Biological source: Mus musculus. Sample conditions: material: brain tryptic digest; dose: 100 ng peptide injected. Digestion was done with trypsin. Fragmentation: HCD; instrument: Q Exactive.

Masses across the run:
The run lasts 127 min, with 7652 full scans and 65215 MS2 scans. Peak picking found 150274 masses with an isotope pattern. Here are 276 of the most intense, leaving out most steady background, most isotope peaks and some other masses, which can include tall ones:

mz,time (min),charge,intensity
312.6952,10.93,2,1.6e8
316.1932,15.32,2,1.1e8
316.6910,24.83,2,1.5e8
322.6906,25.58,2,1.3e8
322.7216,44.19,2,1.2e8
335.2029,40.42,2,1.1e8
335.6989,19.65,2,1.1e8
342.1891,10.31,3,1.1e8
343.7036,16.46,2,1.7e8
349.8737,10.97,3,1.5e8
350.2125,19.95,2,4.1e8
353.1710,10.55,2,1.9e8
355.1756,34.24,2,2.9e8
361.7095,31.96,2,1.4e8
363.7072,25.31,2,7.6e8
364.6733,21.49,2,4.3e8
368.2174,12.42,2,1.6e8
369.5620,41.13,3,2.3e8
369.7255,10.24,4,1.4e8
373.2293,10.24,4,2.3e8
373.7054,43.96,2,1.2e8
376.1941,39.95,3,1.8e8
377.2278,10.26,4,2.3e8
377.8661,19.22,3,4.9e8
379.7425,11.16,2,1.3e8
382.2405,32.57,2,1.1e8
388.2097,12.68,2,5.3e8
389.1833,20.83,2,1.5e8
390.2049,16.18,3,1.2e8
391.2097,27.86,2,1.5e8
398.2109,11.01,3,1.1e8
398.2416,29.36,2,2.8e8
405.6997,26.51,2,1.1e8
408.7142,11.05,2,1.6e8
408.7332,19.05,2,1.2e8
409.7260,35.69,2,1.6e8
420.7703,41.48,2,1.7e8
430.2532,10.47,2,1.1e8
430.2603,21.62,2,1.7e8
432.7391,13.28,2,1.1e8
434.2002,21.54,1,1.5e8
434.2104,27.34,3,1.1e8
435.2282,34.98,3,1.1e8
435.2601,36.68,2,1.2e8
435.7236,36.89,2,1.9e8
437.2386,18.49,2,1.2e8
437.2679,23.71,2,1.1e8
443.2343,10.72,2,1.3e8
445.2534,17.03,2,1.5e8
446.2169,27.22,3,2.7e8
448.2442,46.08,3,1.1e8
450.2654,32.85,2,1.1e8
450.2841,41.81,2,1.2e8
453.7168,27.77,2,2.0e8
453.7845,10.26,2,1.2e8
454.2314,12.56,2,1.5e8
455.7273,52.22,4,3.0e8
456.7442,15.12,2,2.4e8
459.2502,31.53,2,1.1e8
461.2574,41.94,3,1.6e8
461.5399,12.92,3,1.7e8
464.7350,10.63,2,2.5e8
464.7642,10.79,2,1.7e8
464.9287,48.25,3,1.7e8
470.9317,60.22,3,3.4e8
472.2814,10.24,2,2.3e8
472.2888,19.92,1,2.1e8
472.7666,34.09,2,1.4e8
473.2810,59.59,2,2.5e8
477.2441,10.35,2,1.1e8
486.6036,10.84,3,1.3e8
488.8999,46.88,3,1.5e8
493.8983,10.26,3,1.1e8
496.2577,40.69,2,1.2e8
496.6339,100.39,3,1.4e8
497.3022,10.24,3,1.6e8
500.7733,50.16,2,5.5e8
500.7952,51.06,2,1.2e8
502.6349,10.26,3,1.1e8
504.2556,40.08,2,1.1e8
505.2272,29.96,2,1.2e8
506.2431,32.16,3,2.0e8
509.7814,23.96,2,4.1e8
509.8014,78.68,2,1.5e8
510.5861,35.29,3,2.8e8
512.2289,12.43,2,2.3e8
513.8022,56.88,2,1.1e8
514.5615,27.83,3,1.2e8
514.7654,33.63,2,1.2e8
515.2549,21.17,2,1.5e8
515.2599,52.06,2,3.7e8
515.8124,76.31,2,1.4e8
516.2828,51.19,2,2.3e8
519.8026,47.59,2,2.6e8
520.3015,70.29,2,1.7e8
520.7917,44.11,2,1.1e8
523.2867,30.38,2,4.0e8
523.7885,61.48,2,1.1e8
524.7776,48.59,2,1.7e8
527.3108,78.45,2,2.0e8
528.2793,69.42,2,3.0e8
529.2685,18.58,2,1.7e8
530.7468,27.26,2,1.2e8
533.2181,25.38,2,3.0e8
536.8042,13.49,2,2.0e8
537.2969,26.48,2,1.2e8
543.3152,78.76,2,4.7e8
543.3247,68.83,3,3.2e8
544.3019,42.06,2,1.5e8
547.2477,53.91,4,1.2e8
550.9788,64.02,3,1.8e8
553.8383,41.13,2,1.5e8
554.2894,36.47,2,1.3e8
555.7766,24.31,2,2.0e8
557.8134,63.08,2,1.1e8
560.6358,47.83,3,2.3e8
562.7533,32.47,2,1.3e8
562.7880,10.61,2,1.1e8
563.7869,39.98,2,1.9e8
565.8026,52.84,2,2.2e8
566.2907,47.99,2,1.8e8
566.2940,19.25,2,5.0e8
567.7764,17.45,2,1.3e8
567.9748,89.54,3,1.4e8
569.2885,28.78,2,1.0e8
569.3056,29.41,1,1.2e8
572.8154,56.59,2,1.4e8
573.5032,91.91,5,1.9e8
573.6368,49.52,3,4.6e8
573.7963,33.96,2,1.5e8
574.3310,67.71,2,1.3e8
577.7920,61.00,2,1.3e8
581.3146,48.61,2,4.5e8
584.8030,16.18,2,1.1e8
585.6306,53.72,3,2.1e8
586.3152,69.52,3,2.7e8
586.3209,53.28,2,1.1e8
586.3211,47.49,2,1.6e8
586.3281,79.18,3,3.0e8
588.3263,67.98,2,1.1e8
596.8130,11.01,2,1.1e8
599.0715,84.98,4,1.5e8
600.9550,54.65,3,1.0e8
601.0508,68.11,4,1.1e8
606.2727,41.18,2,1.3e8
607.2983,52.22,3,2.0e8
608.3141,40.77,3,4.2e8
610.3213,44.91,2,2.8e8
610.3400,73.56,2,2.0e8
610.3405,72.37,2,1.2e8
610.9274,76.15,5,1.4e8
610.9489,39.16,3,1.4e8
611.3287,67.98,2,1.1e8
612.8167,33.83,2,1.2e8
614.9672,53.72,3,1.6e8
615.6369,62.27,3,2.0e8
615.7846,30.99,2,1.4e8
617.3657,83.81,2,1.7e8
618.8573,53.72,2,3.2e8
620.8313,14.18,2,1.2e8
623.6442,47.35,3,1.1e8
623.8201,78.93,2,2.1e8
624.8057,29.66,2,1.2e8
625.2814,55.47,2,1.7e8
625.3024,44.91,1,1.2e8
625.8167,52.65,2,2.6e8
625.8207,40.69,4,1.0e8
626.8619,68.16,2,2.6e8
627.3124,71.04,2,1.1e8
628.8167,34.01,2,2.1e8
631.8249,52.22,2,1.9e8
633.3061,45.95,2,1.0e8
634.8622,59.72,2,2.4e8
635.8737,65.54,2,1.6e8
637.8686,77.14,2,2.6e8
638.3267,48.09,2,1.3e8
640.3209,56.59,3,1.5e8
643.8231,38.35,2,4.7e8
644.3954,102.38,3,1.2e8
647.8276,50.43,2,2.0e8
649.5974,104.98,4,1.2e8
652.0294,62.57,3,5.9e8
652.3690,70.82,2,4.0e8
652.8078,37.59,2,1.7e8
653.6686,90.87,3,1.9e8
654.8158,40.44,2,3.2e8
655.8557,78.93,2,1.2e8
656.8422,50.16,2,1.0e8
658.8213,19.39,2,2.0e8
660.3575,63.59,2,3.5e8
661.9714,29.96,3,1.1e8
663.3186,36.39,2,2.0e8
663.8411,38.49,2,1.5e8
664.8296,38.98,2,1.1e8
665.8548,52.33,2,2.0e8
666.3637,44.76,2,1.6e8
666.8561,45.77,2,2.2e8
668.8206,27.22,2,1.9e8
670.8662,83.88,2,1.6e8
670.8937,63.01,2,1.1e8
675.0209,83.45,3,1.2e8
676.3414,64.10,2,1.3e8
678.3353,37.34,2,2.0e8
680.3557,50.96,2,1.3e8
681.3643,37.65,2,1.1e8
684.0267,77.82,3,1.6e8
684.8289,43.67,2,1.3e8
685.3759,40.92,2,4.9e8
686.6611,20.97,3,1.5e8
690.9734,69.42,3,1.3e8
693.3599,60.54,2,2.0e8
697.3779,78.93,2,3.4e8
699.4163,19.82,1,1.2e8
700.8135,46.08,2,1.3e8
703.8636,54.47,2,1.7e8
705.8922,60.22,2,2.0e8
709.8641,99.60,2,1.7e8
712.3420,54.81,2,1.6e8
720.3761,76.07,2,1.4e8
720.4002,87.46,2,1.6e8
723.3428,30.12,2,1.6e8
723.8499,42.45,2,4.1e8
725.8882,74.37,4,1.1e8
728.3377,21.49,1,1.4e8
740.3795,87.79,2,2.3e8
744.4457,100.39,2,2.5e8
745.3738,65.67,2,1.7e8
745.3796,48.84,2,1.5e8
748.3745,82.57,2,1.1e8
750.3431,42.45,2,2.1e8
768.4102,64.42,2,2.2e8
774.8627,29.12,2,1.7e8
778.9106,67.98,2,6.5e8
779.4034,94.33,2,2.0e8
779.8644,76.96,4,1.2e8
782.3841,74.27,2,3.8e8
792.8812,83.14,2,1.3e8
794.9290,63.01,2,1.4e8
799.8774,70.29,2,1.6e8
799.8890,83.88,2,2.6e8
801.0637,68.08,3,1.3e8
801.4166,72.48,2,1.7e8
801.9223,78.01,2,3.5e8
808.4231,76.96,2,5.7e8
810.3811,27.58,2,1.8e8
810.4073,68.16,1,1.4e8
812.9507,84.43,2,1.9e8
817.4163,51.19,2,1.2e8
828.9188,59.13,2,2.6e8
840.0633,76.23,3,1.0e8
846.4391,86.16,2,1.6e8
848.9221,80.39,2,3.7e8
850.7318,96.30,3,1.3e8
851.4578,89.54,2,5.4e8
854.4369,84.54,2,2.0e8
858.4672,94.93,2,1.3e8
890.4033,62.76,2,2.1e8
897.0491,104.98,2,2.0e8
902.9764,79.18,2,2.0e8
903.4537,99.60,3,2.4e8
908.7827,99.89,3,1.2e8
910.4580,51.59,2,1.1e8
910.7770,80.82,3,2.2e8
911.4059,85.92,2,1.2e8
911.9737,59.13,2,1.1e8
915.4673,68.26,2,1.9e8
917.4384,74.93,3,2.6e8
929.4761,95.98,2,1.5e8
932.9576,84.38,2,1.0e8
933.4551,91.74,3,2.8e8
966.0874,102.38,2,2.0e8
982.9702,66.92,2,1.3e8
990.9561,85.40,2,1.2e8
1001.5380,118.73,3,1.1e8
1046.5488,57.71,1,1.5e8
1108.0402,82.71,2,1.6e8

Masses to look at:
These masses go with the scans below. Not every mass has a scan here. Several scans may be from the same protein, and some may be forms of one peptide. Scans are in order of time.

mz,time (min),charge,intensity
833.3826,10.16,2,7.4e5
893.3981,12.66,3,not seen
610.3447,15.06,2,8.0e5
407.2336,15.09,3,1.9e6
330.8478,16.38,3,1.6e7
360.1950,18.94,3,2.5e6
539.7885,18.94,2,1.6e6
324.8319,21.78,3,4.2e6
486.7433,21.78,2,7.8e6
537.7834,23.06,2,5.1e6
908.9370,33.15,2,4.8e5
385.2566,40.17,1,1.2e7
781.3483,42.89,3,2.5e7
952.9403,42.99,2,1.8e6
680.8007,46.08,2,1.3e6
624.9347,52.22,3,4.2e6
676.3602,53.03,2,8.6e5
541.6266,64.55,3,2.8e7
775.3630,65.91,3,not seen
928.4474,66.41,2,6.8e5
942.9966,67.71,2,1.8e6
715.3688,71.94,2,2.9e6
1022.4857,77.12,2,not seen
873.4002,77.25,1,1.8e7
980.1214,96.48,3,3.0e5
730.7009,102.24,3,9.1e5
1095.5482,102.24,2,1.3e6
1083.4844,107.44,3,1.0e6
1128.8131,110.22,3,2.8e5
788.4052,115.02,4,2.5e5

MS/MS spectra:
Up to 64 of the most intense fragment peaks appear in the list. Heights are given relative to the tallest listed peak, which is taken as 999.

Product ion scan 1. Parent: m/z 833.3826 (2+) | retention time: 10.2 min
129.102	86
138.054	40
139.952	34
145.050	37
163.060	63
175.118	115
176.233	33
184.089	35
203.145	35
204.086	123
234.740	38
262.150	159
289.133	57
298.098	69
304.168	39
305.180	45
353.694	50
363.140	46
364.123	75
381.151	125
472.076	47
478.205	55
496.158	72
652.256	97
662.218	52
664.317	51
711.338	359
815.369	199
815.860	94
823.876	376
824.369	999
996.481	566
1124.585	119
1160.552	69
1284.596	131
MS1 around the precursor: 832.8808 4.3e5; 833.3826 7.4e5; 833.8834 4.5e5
Fragment matches: y(1) at 175.118 | y(2) at 262.150 | internal C(cam)K at 289.133 | internal HC(cam) at 298.098 | b(3)-H2O at 363.140 | b(3)-NH3 at 364.123 | b(3) at 381.151 | b(5)-NH3 at 652.256 | y(12)(2+) at 711.338 | precursor-H2O(2+) at 823.876 | precursor-NH3(2+) at 824.369 | y(9) at 996.481 | y(10) at 1124.585 | y(11) at 1284.596
Ranking:
1) QDHC(cam)KPSHAVNESR with an M+1 precursor (confidence 90%)
From: N-terminal EF-hand calcium-binding protein 2 (Necab2, Q91ZP9)

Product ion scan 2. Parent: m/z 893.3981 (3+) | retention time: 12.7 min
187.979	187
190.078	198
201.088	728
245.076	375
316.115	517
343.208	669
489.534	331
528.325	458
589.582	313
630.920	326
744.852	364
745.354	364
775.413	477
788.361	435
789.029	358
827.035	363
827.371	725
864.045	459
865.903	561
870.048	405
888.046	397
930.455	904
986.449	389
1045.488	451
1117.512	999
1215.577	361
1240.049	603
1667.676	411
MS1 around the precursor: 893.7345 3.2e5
Fragment matches: b(2) at 201.088 | internal ED at 245.076 | b(3) at 316.115 | y(3) at 343.208 | y(5) at 528.325 | y(14)(2+) at 744.852 | y(14)(2+) M+1 at 745.354 | y(23)(3+) at 788.361 | y(9) at 930.455 | y(19)-NH3(2+) at 986.449 | y(20)(2+) at 1045.488 | y(22)(2+) at 1117.512
Ranking:
1) AEDEGSTEEGGKADEDKSDAEGKPAR (confidence 90%)
From: Transcription elongation factor A protein-like 5 (Tceal5, Q8CCT4)

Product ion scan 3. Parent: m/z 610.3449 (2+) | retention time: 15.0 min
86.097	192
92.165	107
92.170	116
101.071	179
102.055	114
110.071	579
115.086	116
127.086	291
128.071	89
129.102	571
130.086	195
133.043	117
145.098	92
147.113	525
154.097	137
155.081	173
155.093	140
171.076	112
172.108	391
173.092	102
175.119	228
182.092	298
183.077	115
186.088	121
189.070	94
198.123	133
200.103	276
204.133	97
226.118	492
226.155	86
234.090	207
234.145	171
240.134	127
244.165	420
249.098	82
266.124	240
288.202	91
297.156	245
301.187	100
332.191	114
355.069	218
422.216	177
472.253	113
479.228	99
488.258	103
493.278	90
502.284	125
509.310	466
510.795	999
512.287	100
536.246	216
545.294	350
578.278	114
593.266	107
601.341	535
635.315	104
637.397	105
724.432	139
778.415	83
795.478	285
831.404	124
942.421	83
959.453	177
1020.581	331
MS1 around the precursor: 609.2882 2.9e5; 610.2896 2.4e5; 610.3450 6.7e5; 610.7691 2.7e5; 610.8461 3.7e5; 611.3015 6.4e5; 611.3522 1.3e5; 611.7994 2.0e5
Fragment matches: a(1) at 101.071 | y(1)-H2O at 129.102 | y(1)-NH3 at 130.086 | y(1) at 147.113 | a(2) at 172.108 | b(2)-H2O at 182.092 | b(2)-NH3 at 183.077 | internal PQ-CO at 198.123 | b(2) at 200.103 | internal PQ at 226.118 | y(2)-H2O at 226.155 | y(2) at 244.165 | b(3) at 297.156 | b(5)-NH3 at 479.228 | y(10)-NH3(2+) at 502.284 | y(5) at 509.310 | y(10)(2+) at 510.795 | precursor-H2O(2+) at 601.341 | y(6) at 637.397 | y(7) at 724.432 | y(8) at 795.478 | y(10) at 1020.581
Ranking:
1) QAPQASKPPAPK (confidence 99%)
From: Oxidation resistance protein 1 (Oxr1, Q4KMM3)

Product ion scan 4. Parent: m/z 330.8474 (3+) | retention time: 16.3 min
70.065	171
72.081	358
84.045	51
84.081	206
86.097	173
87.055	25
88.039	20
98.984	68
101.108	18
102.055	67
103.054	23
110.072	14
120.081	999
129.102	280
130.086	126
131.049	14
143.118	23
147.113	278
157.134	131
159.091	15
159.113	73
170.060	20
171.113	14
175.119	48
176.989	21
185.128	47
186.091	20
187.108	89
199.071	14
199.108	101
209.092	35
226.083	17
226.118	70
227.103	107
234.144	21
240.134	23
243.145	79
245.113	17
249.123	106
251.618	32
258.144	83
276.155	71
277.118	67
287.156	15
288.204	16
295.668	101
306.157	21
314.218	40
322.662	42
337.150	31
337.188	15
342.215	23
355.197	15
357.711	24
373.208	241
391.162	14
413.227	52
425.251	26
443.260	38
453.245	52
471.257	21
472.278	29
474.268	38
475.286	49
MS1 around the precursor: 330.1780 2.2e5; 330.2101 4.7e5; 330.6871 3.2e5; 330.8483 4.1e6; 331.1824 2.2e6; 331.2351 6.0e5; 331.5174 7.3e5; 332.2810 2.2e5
Fragment matches: imm P at 70.065 | imm E-H2O at 84.045 | imm K-NH3 at 84.081 | imm L/I at 86.097 | imm D at 88.039 | imm K at 101.108 | imm E at 102.055 | imm F at 120.081 | y(1)-H2O at 129.102 | y(1)-NH3 at 130.086 | y(1) at 147.113 | y(3)(2+) at 187.108 | internal EP-CO at 199.108 | internal EP-H2O at 209.092 | internal EP at 227.103 | a(2) at 249.123 | b(2) at 277.118 | y(3)-H2O at 355.197 | y(3) at 373.208
Ranking:
1) FELDIEPK (confidence 20%)
2) FELDIPEK (confidence 20%)
From: Membralin (Tmem259, Q8CIV2), if the peptide is right

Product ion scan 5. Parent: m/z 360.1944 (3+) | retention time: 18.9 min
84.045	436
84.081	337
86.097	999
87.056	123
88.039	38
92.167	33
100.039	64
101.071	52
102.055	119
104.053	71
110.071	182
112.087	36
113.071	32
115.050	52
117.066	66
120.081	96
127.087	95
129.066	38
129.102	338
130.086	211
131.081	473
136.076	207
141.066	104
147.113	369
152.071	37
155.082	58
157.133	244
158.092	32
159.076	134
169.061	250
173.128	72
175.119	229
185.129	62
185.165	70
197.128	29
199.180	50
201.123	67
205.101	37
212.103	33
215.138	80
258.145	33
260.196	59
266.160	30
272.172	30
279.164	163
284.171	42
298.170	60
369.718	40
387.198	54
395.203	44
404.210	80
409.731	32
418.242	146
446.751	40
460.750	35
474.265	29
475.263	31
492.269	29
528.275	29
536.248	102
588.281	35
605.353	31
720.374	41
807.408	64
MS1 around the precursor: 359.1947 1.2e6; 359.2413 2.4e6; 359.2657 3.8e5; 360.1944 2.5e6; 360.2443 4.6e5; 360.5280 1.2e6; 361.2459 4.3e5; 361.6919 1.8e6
Fragment matches: imm E-H2O at 84.045 | imm K-NH3 at 84.081 | imm L/I at 86.097 | imm N at 87.056 | a(1) at 102.055 | imm H at 110.071 | y(1)-H2O at 129.102 | y(1)-NH3 at 130.086 | y(1) at 147.113 | a(2) at 159.076 | b(2)-H2O at 169.061 | internal GGP at 212.103 | y(2) at 260.196 | y(7)(3+) at 279.164 | y(8)(3+) at 298.170 | y(6)(2+) at 369.718 | y(7)-NH3(2+) at 409.731 | y(7)(2+) at 418.242 | y(8)(2+) at 446.751 | y(9)(2+) at 475.263
Ranking:
1) EGGPNNHLLK (confidence 99%)
From: Carboxypeptidase E (Cpe, Q00493)

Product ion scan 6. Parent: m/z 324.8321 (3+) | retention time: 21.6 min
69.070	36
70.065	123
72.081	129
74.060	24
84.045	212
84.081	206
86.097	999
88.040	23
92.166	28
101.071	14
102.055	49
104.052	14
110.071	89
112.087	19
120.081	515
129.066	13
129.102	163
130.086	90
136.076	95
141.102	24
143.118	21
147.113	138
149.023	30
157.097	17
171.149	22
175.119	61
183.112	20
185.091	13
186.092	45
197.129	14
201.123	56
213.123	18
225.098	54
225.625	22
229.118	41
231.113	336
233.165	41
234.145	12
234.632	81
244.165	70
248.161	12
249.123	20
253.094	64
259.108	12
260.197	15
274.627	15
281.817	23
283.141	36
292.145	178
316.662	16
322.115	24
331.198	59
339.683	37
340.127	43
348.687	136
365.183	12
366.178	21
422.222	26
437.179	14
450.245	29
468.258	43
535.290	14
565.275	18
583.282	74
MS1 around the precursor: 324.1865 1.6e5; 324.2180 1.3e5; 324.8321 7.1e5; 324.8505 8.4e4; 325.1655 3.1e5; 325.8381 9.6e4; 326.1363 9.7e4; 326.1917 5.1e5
Fragment matches: imm P at 70.065 | y(1)(2+) at 74.060 | imm E-H2O at 84.045 | imm K-NH3 at 84.081 | imm L/I at 86.097 | imm D at 88.040 | a(1) at 102.055 | imm H at 110.071 | imm F at 120.081 | y(1)-H2O at 129.102 | y(1)-NH3 at 130.086 | y(1) at 147.113 | y(3)-H2O(2+) at 157.097 | internal SP at 185.091 | internal ID-CO at 201.123 | internal HS at 225.098 | y(4)-H2O(2+) at 225.625 | internal ID at 229.118 | y(4)(2+) at 234.632 | y(2) at 244.165 | a(2) at 249.123 | internal DH at 253.094 | b(2)-H2O at 259.108 | y(7)(3+) at 281.817 | y(5)-H2O(2+) at 283.141 | y(5)(2+) at 292.145 | internal DHS-H2O at 322.115 | y(3) at 331.198 | y(6)-H2O(2+) at 339.683 | internal DHS at 340.127 | y(6)(2+) at 348.687 | internal IDH at 366.178 | y(7)(2+) at 422.222 | internal DHSP at 437.179 | y(4)-H2O at 450.245 | y(4) at 468.258 | y(5)-H2O at 565.275 | y(5) at 583.282
Ranking:
1) EFIDHSPK (confidence 99%)
From: NADH dehydrogenase [ubiquinone] 1 beta subcomplex subunit 5, mitochondrial (Ndufb5, Q9CQH3)

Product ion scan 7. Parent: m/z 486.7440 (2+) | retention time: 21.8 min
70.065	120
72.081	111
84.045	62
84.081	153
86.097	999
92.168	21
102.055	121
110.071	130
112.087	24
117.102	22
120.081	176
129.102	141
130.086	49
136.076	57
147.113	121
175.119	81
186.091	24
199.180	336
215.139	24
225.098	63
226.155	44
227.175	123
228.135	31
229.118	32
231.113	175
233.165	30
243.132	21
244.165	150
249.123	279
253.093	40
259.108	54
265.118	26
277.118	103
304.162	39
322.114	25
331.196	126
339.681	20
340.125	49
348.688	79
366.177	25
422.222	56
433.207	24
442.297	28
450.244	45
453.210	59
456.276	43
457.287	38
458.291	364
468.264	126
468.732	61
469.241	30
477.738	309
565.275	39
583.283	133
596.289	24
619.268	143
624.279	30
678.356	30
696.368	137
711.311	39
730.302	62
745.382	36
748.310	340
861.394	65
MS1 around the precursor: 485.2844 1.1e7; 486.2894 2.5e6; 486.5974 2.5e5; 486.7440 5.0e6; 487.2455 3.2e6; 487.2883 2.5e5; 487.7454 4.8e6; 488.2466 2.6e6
Same neutral mass as scan 6, at another charge and at about the same time. The peaks in common include that scan's y(1), y(2), y(3), y(5), y(6)(2+) and y(7)(2+).
Fragment matches: imm P at 70.065 | imm E-H2O at 84.045 | imm K-NH3 at 84.081 | imm L/I at 86.097 | a(1) at 102.055 | imm H at 110.071 | imm F at 120.081 | y(1)-H2O at 129.102 | y(1)-NH3 at 130.086 | y(1) at 147.113 | internal HS at 225.098 | y(2)-H2O at 226.155 | internal ID at 229.118 | y(2) at 244.165 | a(2) at 249.123 | internal DH at 253.093 | b(2)-H2O at 259.108 | b(2) at 277.118 | internal DHS-H2O at 322.114 | y(3) at 331.196 | y(6)-H2O(2+) at 339.681 | internal DHS at 340.125 | y(6)(2+) at 348.688 | internal IDH at 366.177 | y(7)(2+) at 422.222 | y(4)-H2O at 450.244 | internal IDHS at 453.210 | precursor-H2O(2+) at 477.738 | y(5)-H2O at 565.275 | y(5) at 583.283 | b(5)-H2O at 624.279 | y(6)-H2O at 678.356 | y(6) at 696.368 | b(6)-H2O at 711.311
Ranking:
1) EFIDHSPK (confidence 99%)
From: NADH dehydrogenase [ubiquinone] 1 beta subcomplex subunit 5, mitochondrial (Ndufb5, Q9CQH3)

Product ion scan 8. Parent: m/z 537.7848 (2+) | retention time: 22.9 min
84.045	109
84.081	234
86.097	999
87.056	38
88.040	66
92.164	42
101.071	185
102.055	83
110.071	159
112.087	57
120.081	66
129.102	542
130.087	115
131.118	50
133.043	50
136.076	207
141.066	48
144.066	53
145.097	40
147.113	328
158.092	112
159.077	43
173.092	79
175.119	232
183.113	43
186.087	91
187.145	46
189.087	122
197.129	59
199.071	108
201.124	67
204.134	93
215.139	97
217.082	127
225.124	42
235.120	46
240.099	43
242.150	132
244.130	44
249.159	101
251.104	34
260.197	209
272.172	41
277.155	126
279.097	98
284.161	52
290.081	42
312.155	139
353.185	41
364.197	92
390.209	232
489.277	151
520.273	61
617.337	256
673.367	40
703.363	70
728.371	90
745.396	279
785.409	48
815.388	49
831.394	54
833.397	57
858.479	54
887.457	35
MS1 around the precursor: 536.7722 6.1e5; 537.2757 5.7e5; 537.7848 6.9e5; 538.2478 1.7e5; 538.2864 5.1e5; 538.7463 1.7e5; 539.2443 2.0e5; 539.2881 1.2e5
Fragment matches: imm Q-NH3 at 84.045 | imm L/I at 86.097 | a(1) at 88.040 | imm Q at 101.071 | imm R-NH3 at 112.087 | y(1)-NH3 at 158.092 | y(1) at 175.119 | internal TI-CO at 187.145 | a(2) at 189.087 | internal TI-H2O at 197.129 | b(2)-H2O at 199.071 | internal TI at 215.139 | b(2) at 217.082 | internal IQ at 242.150 | b(3)-H2O at 312.155 | y(6)-H2O(2+) at 364.197 | y(3) at 390.209 | y(4) at 489.277 | y(5) at 617.337 | y(6)-NH3 at 728.371 | y(6) at 745.396 | y(7) at 858.479
Ranking:
1) DTIQQVSQR (confidence 99%)
From: Oxidation resistance protein 1 (Oxr1, Q4KMM3)

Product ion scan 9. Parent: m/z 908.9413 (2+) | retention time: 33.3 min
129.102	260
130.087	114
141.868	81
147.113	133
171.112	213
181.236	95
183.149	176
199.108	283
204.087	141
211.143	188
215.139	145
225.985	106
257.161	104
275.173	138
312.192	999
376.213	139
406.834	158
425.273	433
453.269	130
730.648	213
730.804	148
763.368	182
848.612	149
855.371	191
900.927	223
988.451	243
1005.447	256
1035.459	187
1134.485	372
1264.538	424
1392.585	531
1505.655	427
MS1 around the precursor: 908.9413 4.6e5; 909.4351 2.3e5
Fragment matches: y(1)-H2O at 129.102 | y(1)-NH3 at 130.087 | y(1) at 147.113 | a(2) at 171.112 | internal PI-CO at 183.149 | b(2) at 199.108 | internal PI at 211.143 | y(2)-H2O at 257.161 | y(2) at 275.173 | b(3) at 312.192 | y(3) at 376.213 | b(4) at 425.273 | internal PIIE at 453.269 | y(7) at 763.368 | y(9)-NH3 at 988.451 | y(9) at 1005.447 | y(10) at 1134.485 | y(12) at 1392.585 | y(13) at 1505.655
Ranking:
1) TPIIEEEQNNSAN(deam)TQK (confidence 45%)
2) TPIIEEEQNN(deam)SANTQK (confidence 35%)
3) TPIIEEEQN(deam)NSANTQK (confidence 10%)
4) TPIIEEEQ(deam)NNSANTQK (confidence 5%)
From: Oxidation resistance protein 1 (Oxr1, Q4KMM3)

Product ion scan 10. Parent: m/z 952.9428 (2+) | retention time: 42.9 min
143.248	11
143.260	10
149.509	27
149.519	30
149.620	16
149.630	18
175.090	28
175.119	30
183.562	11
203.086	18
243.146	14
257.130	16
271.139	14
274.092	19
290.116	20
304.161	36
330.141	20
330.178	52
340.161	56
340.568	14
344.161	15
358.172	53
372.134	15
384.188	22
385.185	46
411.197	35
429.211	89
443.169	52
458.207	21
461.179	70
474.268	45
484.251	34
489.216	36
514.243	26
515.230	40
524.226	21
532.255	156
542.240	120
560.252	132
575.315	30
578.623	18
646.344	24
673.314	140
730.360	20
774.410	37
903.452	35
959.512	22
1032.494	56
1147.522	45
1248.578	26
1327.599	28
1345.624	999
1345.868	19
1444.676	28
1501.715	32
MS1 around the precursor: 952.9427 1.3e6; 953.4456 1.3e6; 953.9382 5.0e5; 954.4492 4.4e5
Fragment matches: a(2) at 175.090 | y(1) at 175.119 | b(2) at 203.086 | internal GGGV at 271.139 | b(3) at 290.116 | y(2) at 304.161 | internal QATG at 358.172 | b(6)-H2O at 443.169 | b(6) at 461.179 | y(4) at 474.268 | a(7) at 532.255 | b(7)-H2O at 542.240 | b(7) at 560.252 | y(5) at 575.315 | y(6) at 646.344 | y(12)(2+) at 673.314 | y(7) at 774.410 | y(8) at 903.452 | y(9) at 1032.494 | y(10) at 1147.522 | y(11) at 1248.578 | y(12)-H2O at 1327.599 | y(12) at 1345.624 | y(13) at 1444.676 | y(14) at 1501.715
Ranking:
1) MASGGGVPTDEEQATGLER (confidence 99%)
From: Cytochrome c oxidase subunit 5B, mitochondrial (Cox5b, P19536)

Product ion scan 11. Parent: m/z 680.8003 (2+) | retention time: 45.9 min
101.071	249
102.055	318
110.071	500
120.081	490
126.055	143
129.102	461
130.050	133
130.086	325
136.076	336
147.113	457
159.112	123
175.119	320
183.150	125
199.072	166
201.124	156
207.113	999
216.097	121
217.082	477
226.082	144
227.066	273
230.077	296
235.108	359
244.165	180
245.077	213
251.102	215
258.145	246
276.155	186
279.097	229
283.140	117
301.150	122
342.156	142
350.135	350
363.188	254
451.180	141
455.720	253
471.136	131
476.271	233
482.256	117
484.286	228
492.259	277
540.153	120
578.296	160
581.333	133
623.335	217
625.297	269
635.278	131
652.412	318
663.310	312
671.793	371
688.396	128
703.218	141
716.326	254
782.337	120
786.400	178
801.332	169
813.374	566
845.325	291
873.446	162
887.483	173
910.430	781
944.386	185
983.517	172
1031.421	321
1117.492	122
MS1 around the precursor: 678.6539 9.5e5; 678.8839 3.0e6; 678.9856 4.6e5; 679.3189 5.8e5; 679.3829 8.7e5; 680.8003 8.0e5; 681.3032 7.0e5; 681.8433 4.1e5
Fragment matches: a(1) at 101.071 | imm E at 102.055 | imm F at 120.081 | y(1)-H2O at 129.102 | y(1)-NH3 at 130.086 | imm Y at 136.076 | y(1) at 147.113 | a(2) at 216.097 | b(2)-H2O at 226.082 | b(2)-NH3 at 227.066 | y(2)-H2O at 258.145 | y(2) at 276.155 | y(3) at 363.188 | b(4)-NH3 at 471.136 | y(4) at 476.271 | y(5) at 623.335 | precursor-H2O(2+) at 671.793 | y(6) at 786.400 | y(7) at 873.446 | y(9) at 1117.492
Ranking:
1) QDEDSYFLSEK (confidence 99%)
From: Zinc transporter ZIP12 (Slc39a12, Q5FWH7)

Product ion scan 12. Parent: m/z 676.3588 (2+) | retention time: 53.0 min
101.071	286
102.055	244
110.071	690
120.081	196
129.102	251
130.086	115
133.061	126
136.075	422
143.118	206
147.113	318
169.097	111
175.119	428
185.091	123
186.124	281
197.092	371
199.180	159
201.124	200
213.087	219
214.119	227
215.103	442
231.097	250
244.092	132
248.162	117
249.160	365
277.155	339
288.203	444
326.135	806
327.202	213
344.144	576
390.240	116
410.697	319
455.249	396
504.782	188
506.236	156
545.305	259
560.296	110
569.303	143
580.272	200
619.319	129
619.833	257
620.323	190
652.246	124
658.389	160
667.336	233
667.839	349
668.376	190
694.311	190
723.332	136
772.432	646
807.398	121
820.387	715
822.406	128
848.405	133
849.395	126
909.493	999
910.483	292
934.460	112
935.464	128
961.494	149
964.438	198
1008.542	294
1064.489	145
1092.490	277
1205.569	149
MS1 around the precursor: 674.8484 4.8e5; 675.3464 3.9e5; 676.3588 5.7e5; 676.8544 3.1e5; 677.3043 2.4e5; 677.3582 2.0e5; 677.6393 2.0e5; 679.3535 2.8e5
Fragment matches: imm Q at 101.071 | imm E at 102.055 | imm H at 110.071 | y(1) at 175.119 | b(2)-H2O at 197.092 | internal TE-H2O at 213.087 | b(2) at 215.103 | internal TE at 231.097 | y(2) at 288.203 | b(3)-H2O at 326.135 | b(3) at 344.144 | y(7)(2+) at 455.249 | y(8)(2+) at 504.782 | y(4) at 545.305 | y(9)-H2O(2+) at 560.296 | y(9)(2+) at 569.303 | b(5) at 580.272 | y(10)(2+) at 619.833 | y(5) at 658.389 | precursor-NH3(2+) at 667.839 | b(6) at 694.311 | y(6) at 772.432 | b(7) at 807.398 | y(7) at 909.493 | b(8) at 935.464 | b(9) at 1064.489
Ranking:
1) (ac)-ATEVHNLQELR (confidence 99%)
From: Golgin subfamily A member 7B (GOLGA7B, Q9D428)
Looks chimeric with: RYADLTEDQLPSC(cam)ESLK [z=3] - y(1) at 147.113 | b(4) at 506.236 | b(5) at 619.319 | y(6) at 723.332 | y(7) at 820.387 | b(8) at 964.438 | b(9) at 1092.490

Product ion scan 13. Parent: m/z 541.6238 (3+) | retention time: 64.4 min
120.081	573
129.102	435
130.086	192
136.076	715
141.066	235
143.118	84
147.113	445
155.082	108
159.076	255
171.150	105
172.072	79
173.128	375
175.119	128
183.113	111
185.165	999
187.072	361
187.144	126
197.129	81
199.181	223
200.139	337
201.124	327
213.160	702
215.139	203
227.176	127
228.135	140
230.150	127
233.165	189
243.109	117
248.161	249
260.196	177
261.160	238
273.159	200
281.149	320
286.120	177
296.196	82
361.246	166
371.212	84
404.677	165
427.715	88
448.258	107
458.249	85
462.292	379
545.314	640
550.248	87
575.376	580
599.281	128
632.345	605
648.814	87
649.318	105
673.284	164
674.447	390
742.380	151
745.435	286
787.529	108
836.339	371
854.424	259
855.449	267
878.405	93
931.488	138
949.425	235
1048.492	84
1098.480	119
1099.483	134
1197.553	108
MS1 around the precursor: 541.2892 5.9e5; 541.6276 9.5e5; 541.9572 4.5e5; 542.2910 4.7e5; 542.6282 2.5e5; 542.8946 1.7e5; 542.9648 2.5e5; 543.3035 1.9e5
Fragment matches: y(1)-H2O at 129.102 | y(1)-NH3 at 130.086 | imm Y at 136.076 | y(1) at 147.113 | a(2) at 159.076 | b(2) at 187.072 | y(2)-H2O at 230.150 | y(2) at 248.161 | y(3) at 361.246 | y(4) at 462.292 | y(5) at 575.376 | b(6) at 673.284 | y(6) at 674.447 | y(7) at 787.529 | b(7) at 836.339 | b(8) at 949.425 | b(9) at 1048.492
Ranking:
1) ADNDKEYLVLTLTK (confidence 99%)
From: Phosphatidylinositol 3,4,5-trisphosphate 3-phosphatase and dual-specificity protein phosphatase PTEN (Pten, Q3UUN5)

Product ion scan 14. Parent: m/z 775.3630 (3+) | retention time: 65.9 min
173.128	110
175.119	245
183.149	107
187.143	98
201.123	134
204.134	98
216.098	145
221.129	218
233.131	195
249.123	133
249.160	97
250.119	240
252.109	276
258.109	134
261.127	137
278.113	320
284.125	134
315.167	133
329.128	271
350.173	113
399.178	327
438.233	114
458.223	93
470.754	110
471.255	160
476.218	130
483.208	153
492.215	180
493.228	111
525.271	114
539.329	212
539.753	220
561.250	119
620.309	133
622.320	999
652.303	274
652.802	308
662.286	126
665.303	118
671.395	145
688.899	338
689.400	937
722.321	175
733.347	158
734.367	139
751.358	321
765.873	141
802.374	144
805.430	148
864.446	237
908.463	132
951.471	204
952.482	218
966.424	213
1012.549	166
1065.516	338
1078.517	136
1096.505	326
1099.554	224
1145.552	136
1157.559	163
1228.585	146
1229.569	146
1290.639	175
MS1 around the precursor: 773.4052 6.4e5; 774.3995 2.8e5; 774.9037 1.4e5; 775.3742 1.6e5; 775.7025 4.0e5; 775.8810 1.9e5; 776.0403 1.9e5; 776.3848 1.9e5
Fragment matches: b(2) at 252.109 | internal GEA at 258.109 | internal PGE at 284.125 | internal NSL at 315.167 | b(3) at 399.178 | y(3) at 438.233 | b(9)-H2O(2+) at 483.208 | b(9)(2+) at 492.215 | y(4) at 525.271 | b(10)-H2O(2+) at 539.753 | y(5) at 622.320 | b(13)-NH3(2+) at 722.321 | y(6)-H2O at 733.347 | y(6) at 751.358 | y(7) at 864.446 | y(8) at 951.471 | y(8) M+1 at 952.482 | y(9) at 1065.516 | b(10) at 1096.505 | y(10) at 1228.585
Ranking:
1) NHFPGEAETLYNSLEPSYQK (confidence 99%)
From: CLIP-associating protein 2 (Clasp2, Q8BRT1)

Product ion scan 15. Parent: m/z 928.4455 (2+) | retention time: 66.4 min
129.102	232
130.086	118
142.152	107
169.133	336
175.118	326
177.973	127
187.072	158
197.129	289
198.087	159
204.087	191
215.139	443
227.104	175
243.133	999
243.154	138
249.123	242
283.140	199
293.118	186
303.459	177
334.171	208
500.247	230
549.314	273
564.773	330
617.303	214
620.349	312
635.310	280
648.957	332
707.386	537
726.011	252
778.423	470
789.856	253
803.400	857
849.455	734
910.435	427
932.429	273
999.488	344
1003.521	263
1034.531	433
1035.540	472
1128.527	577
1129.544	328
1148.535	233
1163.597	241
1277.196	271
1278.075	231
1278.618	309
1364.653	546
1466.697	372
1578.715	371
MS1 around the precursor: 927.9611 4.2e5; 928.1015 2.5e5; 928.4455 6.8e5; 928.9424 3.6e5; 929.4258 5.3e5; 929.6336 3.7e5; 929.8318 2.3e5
Fragment matches: y(1) at 175.118 | a(2) at 215.139 | b(2) at 243.133 | y(4) at 549.314 | y(5) at 620.349 | y(6) at 707.386 | y(7) at 778.423 | y(8) at 849.455 | y(10) at 1034.531 | y(10) M+1 at 1035.540 | y(11) at 1163.597 | y(12) at 1278.618 | y(14) at 1466.697
Ranking:
1) IEFTSDQ(deam)GQAASAFNIR (confidence 65%)
2) IEFTSDQGQ(deam)AASAFNIR (confidence 35%)
From: Seizure 6-like protein (Sez6l, Q6P1D5)

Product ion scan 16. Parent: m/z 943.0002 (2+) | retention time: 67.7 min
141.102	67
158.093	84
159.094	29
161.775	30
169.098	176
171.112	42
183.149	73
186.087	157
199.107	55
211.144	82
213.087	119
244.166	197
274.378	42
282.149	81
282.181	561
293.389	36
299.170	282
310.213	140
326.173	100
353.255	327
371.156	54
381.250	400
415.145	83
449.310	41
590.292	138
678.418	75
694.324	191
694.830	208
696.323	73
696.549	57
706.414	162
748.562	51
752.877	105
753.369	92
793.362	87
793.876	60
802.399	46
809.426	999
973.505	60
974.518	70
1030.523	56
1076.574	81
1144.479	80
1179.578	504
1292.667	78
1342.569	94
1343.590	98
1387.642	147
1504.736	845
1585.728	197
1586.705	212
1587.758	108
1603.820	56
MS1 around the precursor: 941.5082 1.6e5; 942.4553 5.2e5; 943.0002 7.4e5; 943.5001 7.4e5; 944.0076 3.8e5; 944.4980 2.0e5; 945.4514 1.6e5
Fragment matches: a(2) at 141.102 | y(1)-NH3 at 158.093 | b(2) at 169.098 | internal PL-CO at 183.149 | internal PL at 211.144 | internal PD at 213.087 | b(3) at 282.181 | internal PLV at 310.213 | internal PDI at 326.173 | a(4) at 353.255 | internal PSAD at 371.156 | b(4) at 381.250 | y(13)(2+) at 590.292 | a(7) at 678.418 | b(7) at 706.414 | y(16)(2+) at 752.877 | y(17)(2+) at 802.399 | y(9) at 809.426 | b(11) at 1076.574 | y(13) at 1179.578 | y(14) at 1292.667 | y(16) at 1504.736 | y(17) at 1603.820
Ranking:
1) APLVPDIPSADPGPGPAASR (confidence 90%)
From: N-terminal EF-hand calcium-binding protein 2 (Necab2, Q91ZP9)

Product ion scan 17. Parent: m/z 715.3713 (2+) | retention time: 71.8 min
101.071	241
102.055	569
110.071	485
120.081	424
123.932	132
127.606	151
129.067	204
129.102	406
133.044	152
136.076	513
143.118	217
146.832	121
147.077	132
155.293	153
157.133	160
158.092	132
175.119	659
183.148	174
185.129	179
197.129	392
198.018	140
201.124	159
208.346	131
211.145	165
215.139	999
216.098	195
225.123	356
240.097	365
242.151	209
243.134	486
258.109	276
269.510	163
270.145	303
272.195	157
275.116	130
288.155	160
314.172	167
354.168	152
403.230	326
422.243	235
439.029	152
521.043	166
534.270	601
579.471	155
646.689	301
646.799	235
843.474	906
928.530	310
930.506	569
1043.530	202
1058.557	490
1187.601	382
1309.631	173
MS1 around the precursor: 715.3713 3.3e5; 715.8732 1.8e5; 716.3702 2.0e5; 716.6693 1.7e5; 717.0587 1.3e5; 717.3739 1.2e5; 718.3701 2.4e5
Fragment matches: imm Q at 101.071 | a(1) at 102.055 | y(1)-NH3 at 158.092 | y(1) at 175.119 | internal PL-CO at 183.148 | internal PL at 211.145 | a(2) at 215.139 | internal QS at 216.098 | b(2)-H2O at 225.123 | internal EQ-H2O at 240.097 | b(2) at 243.134 | internal EQ at 258.109 | b(3)-H2O at 354.168 | y(3) at 403.230 | y(7)(2+) at 422.243 | y(4) at 534.270 | y(7) at 843.474 | y(8) at 930.506 | y(9) at 1058.557 | y(10) at 1187.601
Ranking:
1) EIEQSPLVMLDR (confidence 99%)
From: Diacylglycerol kinase gamma (Dgkg, Q91WG7)

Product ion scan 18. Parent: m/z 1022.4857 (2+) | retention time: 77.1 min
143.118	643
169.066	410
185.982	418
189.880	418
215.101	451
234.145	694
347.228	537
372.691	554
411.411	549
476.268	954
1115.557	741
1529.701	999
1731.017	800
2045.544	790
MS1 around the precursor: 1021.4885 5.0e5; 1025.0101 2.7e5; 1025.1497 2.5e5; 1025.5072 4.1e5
Fragment matches: y(2) at 234.145 | y(3) at 347.228
Ranking:
1) LLEAVEM(ox)EEDDFTASLSK with an M+1 precursor (confidence 45%)
From: Voltage-dependent calcium channel subunit alpha-2/delta-1 (Cacna2d1, O08532), if the peptide is right

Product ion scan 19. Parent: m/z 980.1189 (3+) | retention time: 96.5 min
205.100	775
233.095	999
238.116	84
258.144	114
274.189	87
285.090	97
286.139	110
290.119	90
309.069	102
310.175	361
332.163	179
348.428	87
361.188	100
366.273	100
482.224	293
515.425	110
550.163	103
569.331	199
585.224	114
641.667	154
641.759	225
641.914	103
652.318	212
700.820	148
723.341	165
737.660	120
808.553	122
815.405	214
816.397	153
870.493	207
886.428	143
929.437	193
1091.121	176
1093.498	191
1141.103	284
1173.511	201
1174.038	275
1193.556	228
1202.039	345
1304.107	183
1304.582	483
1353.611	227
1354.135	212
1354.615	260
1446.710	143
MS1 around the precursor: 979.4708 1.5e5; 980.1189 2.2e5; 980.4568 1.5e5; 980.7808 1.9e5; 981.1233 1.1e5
Fragment matches: a(2) at 205.100 | b(2) at 233.095 | internal IGD at 286.139 | y(2) at 310.175 | b(3) at 332.163 | internal VGFG at 361.188 | y(4) at 482.224 | y(6) at 652.318 | y(7) at 815.405 | y(8) at 929.437 | y(20)(2+) at 1173.511 | y(10) at 1193.556 | y(21)(2+) at 1202.039 | y(23)(2+) at 1304.107 | y(24)(2+) at 1353.611
Ranking:
1) TMVGFGPEDDHFVAELTYNYGIGDYK (confidence 90%)
From: Glyoxalase domain-containing protein 4 (Glod4, Q9CPV4)

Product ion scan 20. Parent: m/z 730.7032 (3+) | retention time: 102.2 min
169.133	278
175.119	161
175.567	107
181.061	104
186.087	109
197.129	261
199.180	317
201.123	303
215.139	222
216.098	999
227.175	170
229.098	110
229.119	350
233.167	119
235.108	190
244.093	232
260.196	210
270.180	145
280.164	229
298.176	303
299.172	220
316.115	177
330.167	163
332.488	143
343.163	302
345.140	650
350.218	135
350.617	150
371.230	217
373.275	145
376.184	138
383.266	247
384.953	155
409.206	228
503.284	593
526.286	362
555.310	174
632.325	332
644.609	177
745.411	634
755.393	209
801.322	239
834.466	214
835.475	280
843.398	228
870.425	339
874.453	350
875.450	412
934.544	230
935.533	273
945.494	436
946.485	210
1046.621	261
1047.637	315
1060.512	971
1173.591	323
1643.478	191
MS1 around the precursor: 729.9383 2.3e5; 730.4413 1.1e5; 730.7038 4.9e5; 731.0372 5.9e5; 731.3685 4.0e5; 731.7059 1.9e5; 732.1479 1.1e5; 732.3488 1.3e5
Fragment matches: b(2) at 216.098 | y(2) at 260.196 | internal PVT-H2O at 280.164 | internal PVT at 298.176 | internal DAE at 316.115 | internal TLD at 330.167 | b(3) at 345.140 | y(3)-H2O at 371.230 | internal LDF at 376.184 | y(4) at 503.284 | internal PVTLD at 526.286 | y(5) at 632.325 | y(6) at 745.411 | b(7) at 755.393 | b(8) at 870.425 | y(7) at 874.453 | y(8) at 945.494 | y(9) at 1060.512 | y(10) at 1173.591
Ranking:
1) SQEPVTLDFLDAELENEIK (confidence 99%)
From: Voltage-dependent calcium channel subunit alpha-2/delta-1 (Cacna2d1, O08532)

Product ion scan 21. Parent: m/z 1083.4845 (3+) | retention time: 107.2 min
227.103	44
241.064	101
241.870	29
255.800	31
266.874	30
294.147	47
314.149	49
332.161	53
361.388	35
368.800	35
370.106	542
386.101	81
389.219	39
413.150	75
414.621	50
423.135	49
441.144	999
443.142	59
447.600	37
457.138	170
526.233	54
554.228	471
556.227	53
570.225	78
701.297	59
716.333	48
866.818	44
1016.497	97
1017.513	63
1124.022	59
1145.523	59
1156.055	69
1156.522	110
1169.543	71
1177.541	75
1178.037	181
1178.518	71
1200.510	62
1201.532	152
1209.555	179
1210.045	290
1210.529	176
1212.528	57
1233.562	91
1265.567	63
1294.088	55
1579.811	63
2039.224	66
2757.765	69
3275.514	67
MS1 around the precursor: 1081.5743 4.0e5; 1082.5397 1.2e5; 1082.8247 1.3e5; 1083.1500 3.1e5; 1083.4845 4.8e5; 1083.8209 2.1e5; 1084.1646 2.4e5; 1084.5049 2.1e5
Fragment matches: none made
Ranking: unassigned

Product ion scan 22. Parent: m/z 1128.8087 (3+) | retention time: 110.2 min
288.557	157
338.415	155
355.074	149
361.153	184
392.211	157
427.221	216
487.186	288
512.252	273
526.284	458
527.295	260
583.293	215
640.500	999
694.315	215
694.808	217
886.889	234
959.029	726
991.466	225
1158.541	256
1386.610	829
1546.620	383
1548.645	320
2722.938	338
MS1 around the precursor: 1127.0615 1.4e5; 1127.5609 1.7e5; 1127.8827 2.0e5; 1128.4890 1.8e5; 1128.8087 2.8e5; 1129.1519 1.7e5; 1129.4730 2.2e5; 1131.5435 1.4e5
Fragment matches: internal MSAA at 361.153 | b(4) at 427.221 | internal PMEE at 487.186 | y(4) at 512.252 | b(5) at 526.284 | y(5) at 583.293 | y(15)-H2O(2+) at 886.889 | y(12) at 1386.610 | y(13) at 1546.620
Ranking:
1) TDPLVQEN(deam)GC(cam)EEYGIMC(cam)PMEEVMSAAMYK with an M+1 precursor (confidence 45%)
2) TDPLVQENGC(cam)EEYGIMC(cam)PMEEVMSAAMYK with an M+2 precursor (confidence 10%)
From: Oxidation resistance protein 1 (Oxr1, Q4KMM3), if the peptide is right

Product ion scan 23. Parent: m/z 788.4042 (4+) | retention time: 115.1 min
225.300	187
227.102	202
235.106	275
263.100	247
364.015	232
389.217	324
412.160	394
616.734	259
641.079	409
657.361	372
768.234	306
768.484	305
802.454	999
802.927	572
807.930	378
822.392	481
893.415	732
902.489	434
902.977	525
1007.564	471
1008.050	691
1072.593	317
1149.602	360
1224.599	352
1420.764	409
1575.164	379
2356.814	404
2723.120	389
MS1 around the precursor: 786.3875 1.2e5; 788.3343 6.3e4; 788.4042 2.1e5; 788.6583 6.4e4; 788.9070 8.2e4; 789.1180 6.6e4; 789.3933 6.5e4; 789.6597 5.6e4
Fragment matches: b(7)-H2O at 412.160 | y(13)(2+) at 802.927 | y(15)(2+) at 902.977 | y(17)(2+) at 1008.050 | y(20)(2+) at 1149.602 | y(9) at 1224.599
Ranking:
1) GGGGGGSPGPTAGPEPLSLPGILHFIQ(deam)HEWAR (confidence 50%)
From: Striatin-4 (Strn4, P58404), if the peptide is right

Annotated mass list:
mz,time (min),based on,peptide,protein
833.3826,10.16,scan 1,QDHC(cam)KPSHAVNESR with an M+1 precursor,Necab2
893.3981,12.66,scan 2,AEDEGSTEEGGKADEDKSDAEGKPAR,Tceal5
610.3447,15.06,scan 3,QAPQASKPPAPK,Oxr1
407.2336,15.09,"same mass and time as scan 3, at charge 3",QAPQASKPPAPK,Oxr1
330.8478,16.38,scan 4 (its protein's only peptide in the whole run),FELDIEPK (only a guess),"Tmem259, if the peptide is right (rests on one peptide)"
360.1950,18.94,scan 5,EGGPNNHLLK,Cpe
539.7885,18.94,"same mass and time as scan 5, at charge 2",EGGPNNHLLK,Cpe
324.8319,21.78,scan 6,EFIDHSPK,Ndufb5
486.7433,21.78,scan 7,EFIDHSPK,Ndufb5
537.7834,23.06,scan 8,DTIQQVSQR,Oxr1
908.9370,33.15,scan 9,TPIIEEEQNNSAN(deam)TQK (site uncertain),Oxr1
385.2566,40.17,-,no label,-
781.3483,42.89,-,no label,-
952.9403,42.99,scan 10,MASGGGVPTDEEQATGLER,Cox5b
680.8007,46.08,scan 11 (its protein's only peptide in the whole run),QDEDSYFLSEK,Slc39a12 (rests on one peptide)
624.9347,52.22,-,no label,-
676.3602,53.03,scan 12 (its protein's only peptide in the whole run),(ac)-ATEVHNLQELR,GOLGA7B (rests on one peptide)
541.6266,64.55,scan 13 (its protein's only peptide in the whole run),ADNDKEYLVLTLTK,Pten (rests on one peptide)
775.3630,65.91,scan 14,NHFPGEAETLYNSLEPSYQK,Clasp2
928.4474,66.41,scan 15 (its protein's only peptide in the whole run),IEFTSDQ(deam)GQAASAFNIR (site uncertain),Sez6l (rests on one peptide)
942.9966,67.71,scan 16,APLVPDIPSADPGPGPAASR,Necab2
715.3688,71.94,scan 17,EIEQSPLVMLDR,Dgkg
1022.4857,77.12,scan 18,LLEAVEM(ox)EEDDFTASLSK with an M+1 precursor (only a guess),"Cacna2d1, if the peptide is right"
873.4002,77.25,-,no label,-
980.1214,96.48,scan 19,TMVGFGPEDDHFVAELTYNYGIGDYK,Glod4
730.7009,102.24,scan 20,SQEPVTLDFLDAELENEIK,Cacna2d1
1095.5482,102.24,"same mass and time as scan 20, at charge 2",SQEPVTLDFLDAELENEIK,Cacna2d1
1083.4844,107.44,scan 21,no label,-
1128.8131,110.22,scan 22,TDPLVQEN(deam)GC(cam)EEYGIMC(cam)PMEEVMSAAMYK with an M+1 precursor (only a guess),"Oxr1, if the peptide is right"
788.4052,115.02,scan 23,GGGGGGSPGPTAGPEPLSLPGILHFIQ(deam)HEWAR (uncertain),"Strn4, if the peptide is right"

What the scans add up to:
- Scans 1 and 16: 2 peptides of N-terminal EF-hand calcium-binding protein 2 (Necab2, Q91ZP9). These scans cover residues 43-62 and 203-216 of its 389 residues.
- Scans 3, 8 and 9: 3 peptides of Oxidation resistance protein 1 (Oxr1, Q4KMM3). These scans cover residues 32-59 and 512-520 of its 866 residues. Scan 22 may belong here too.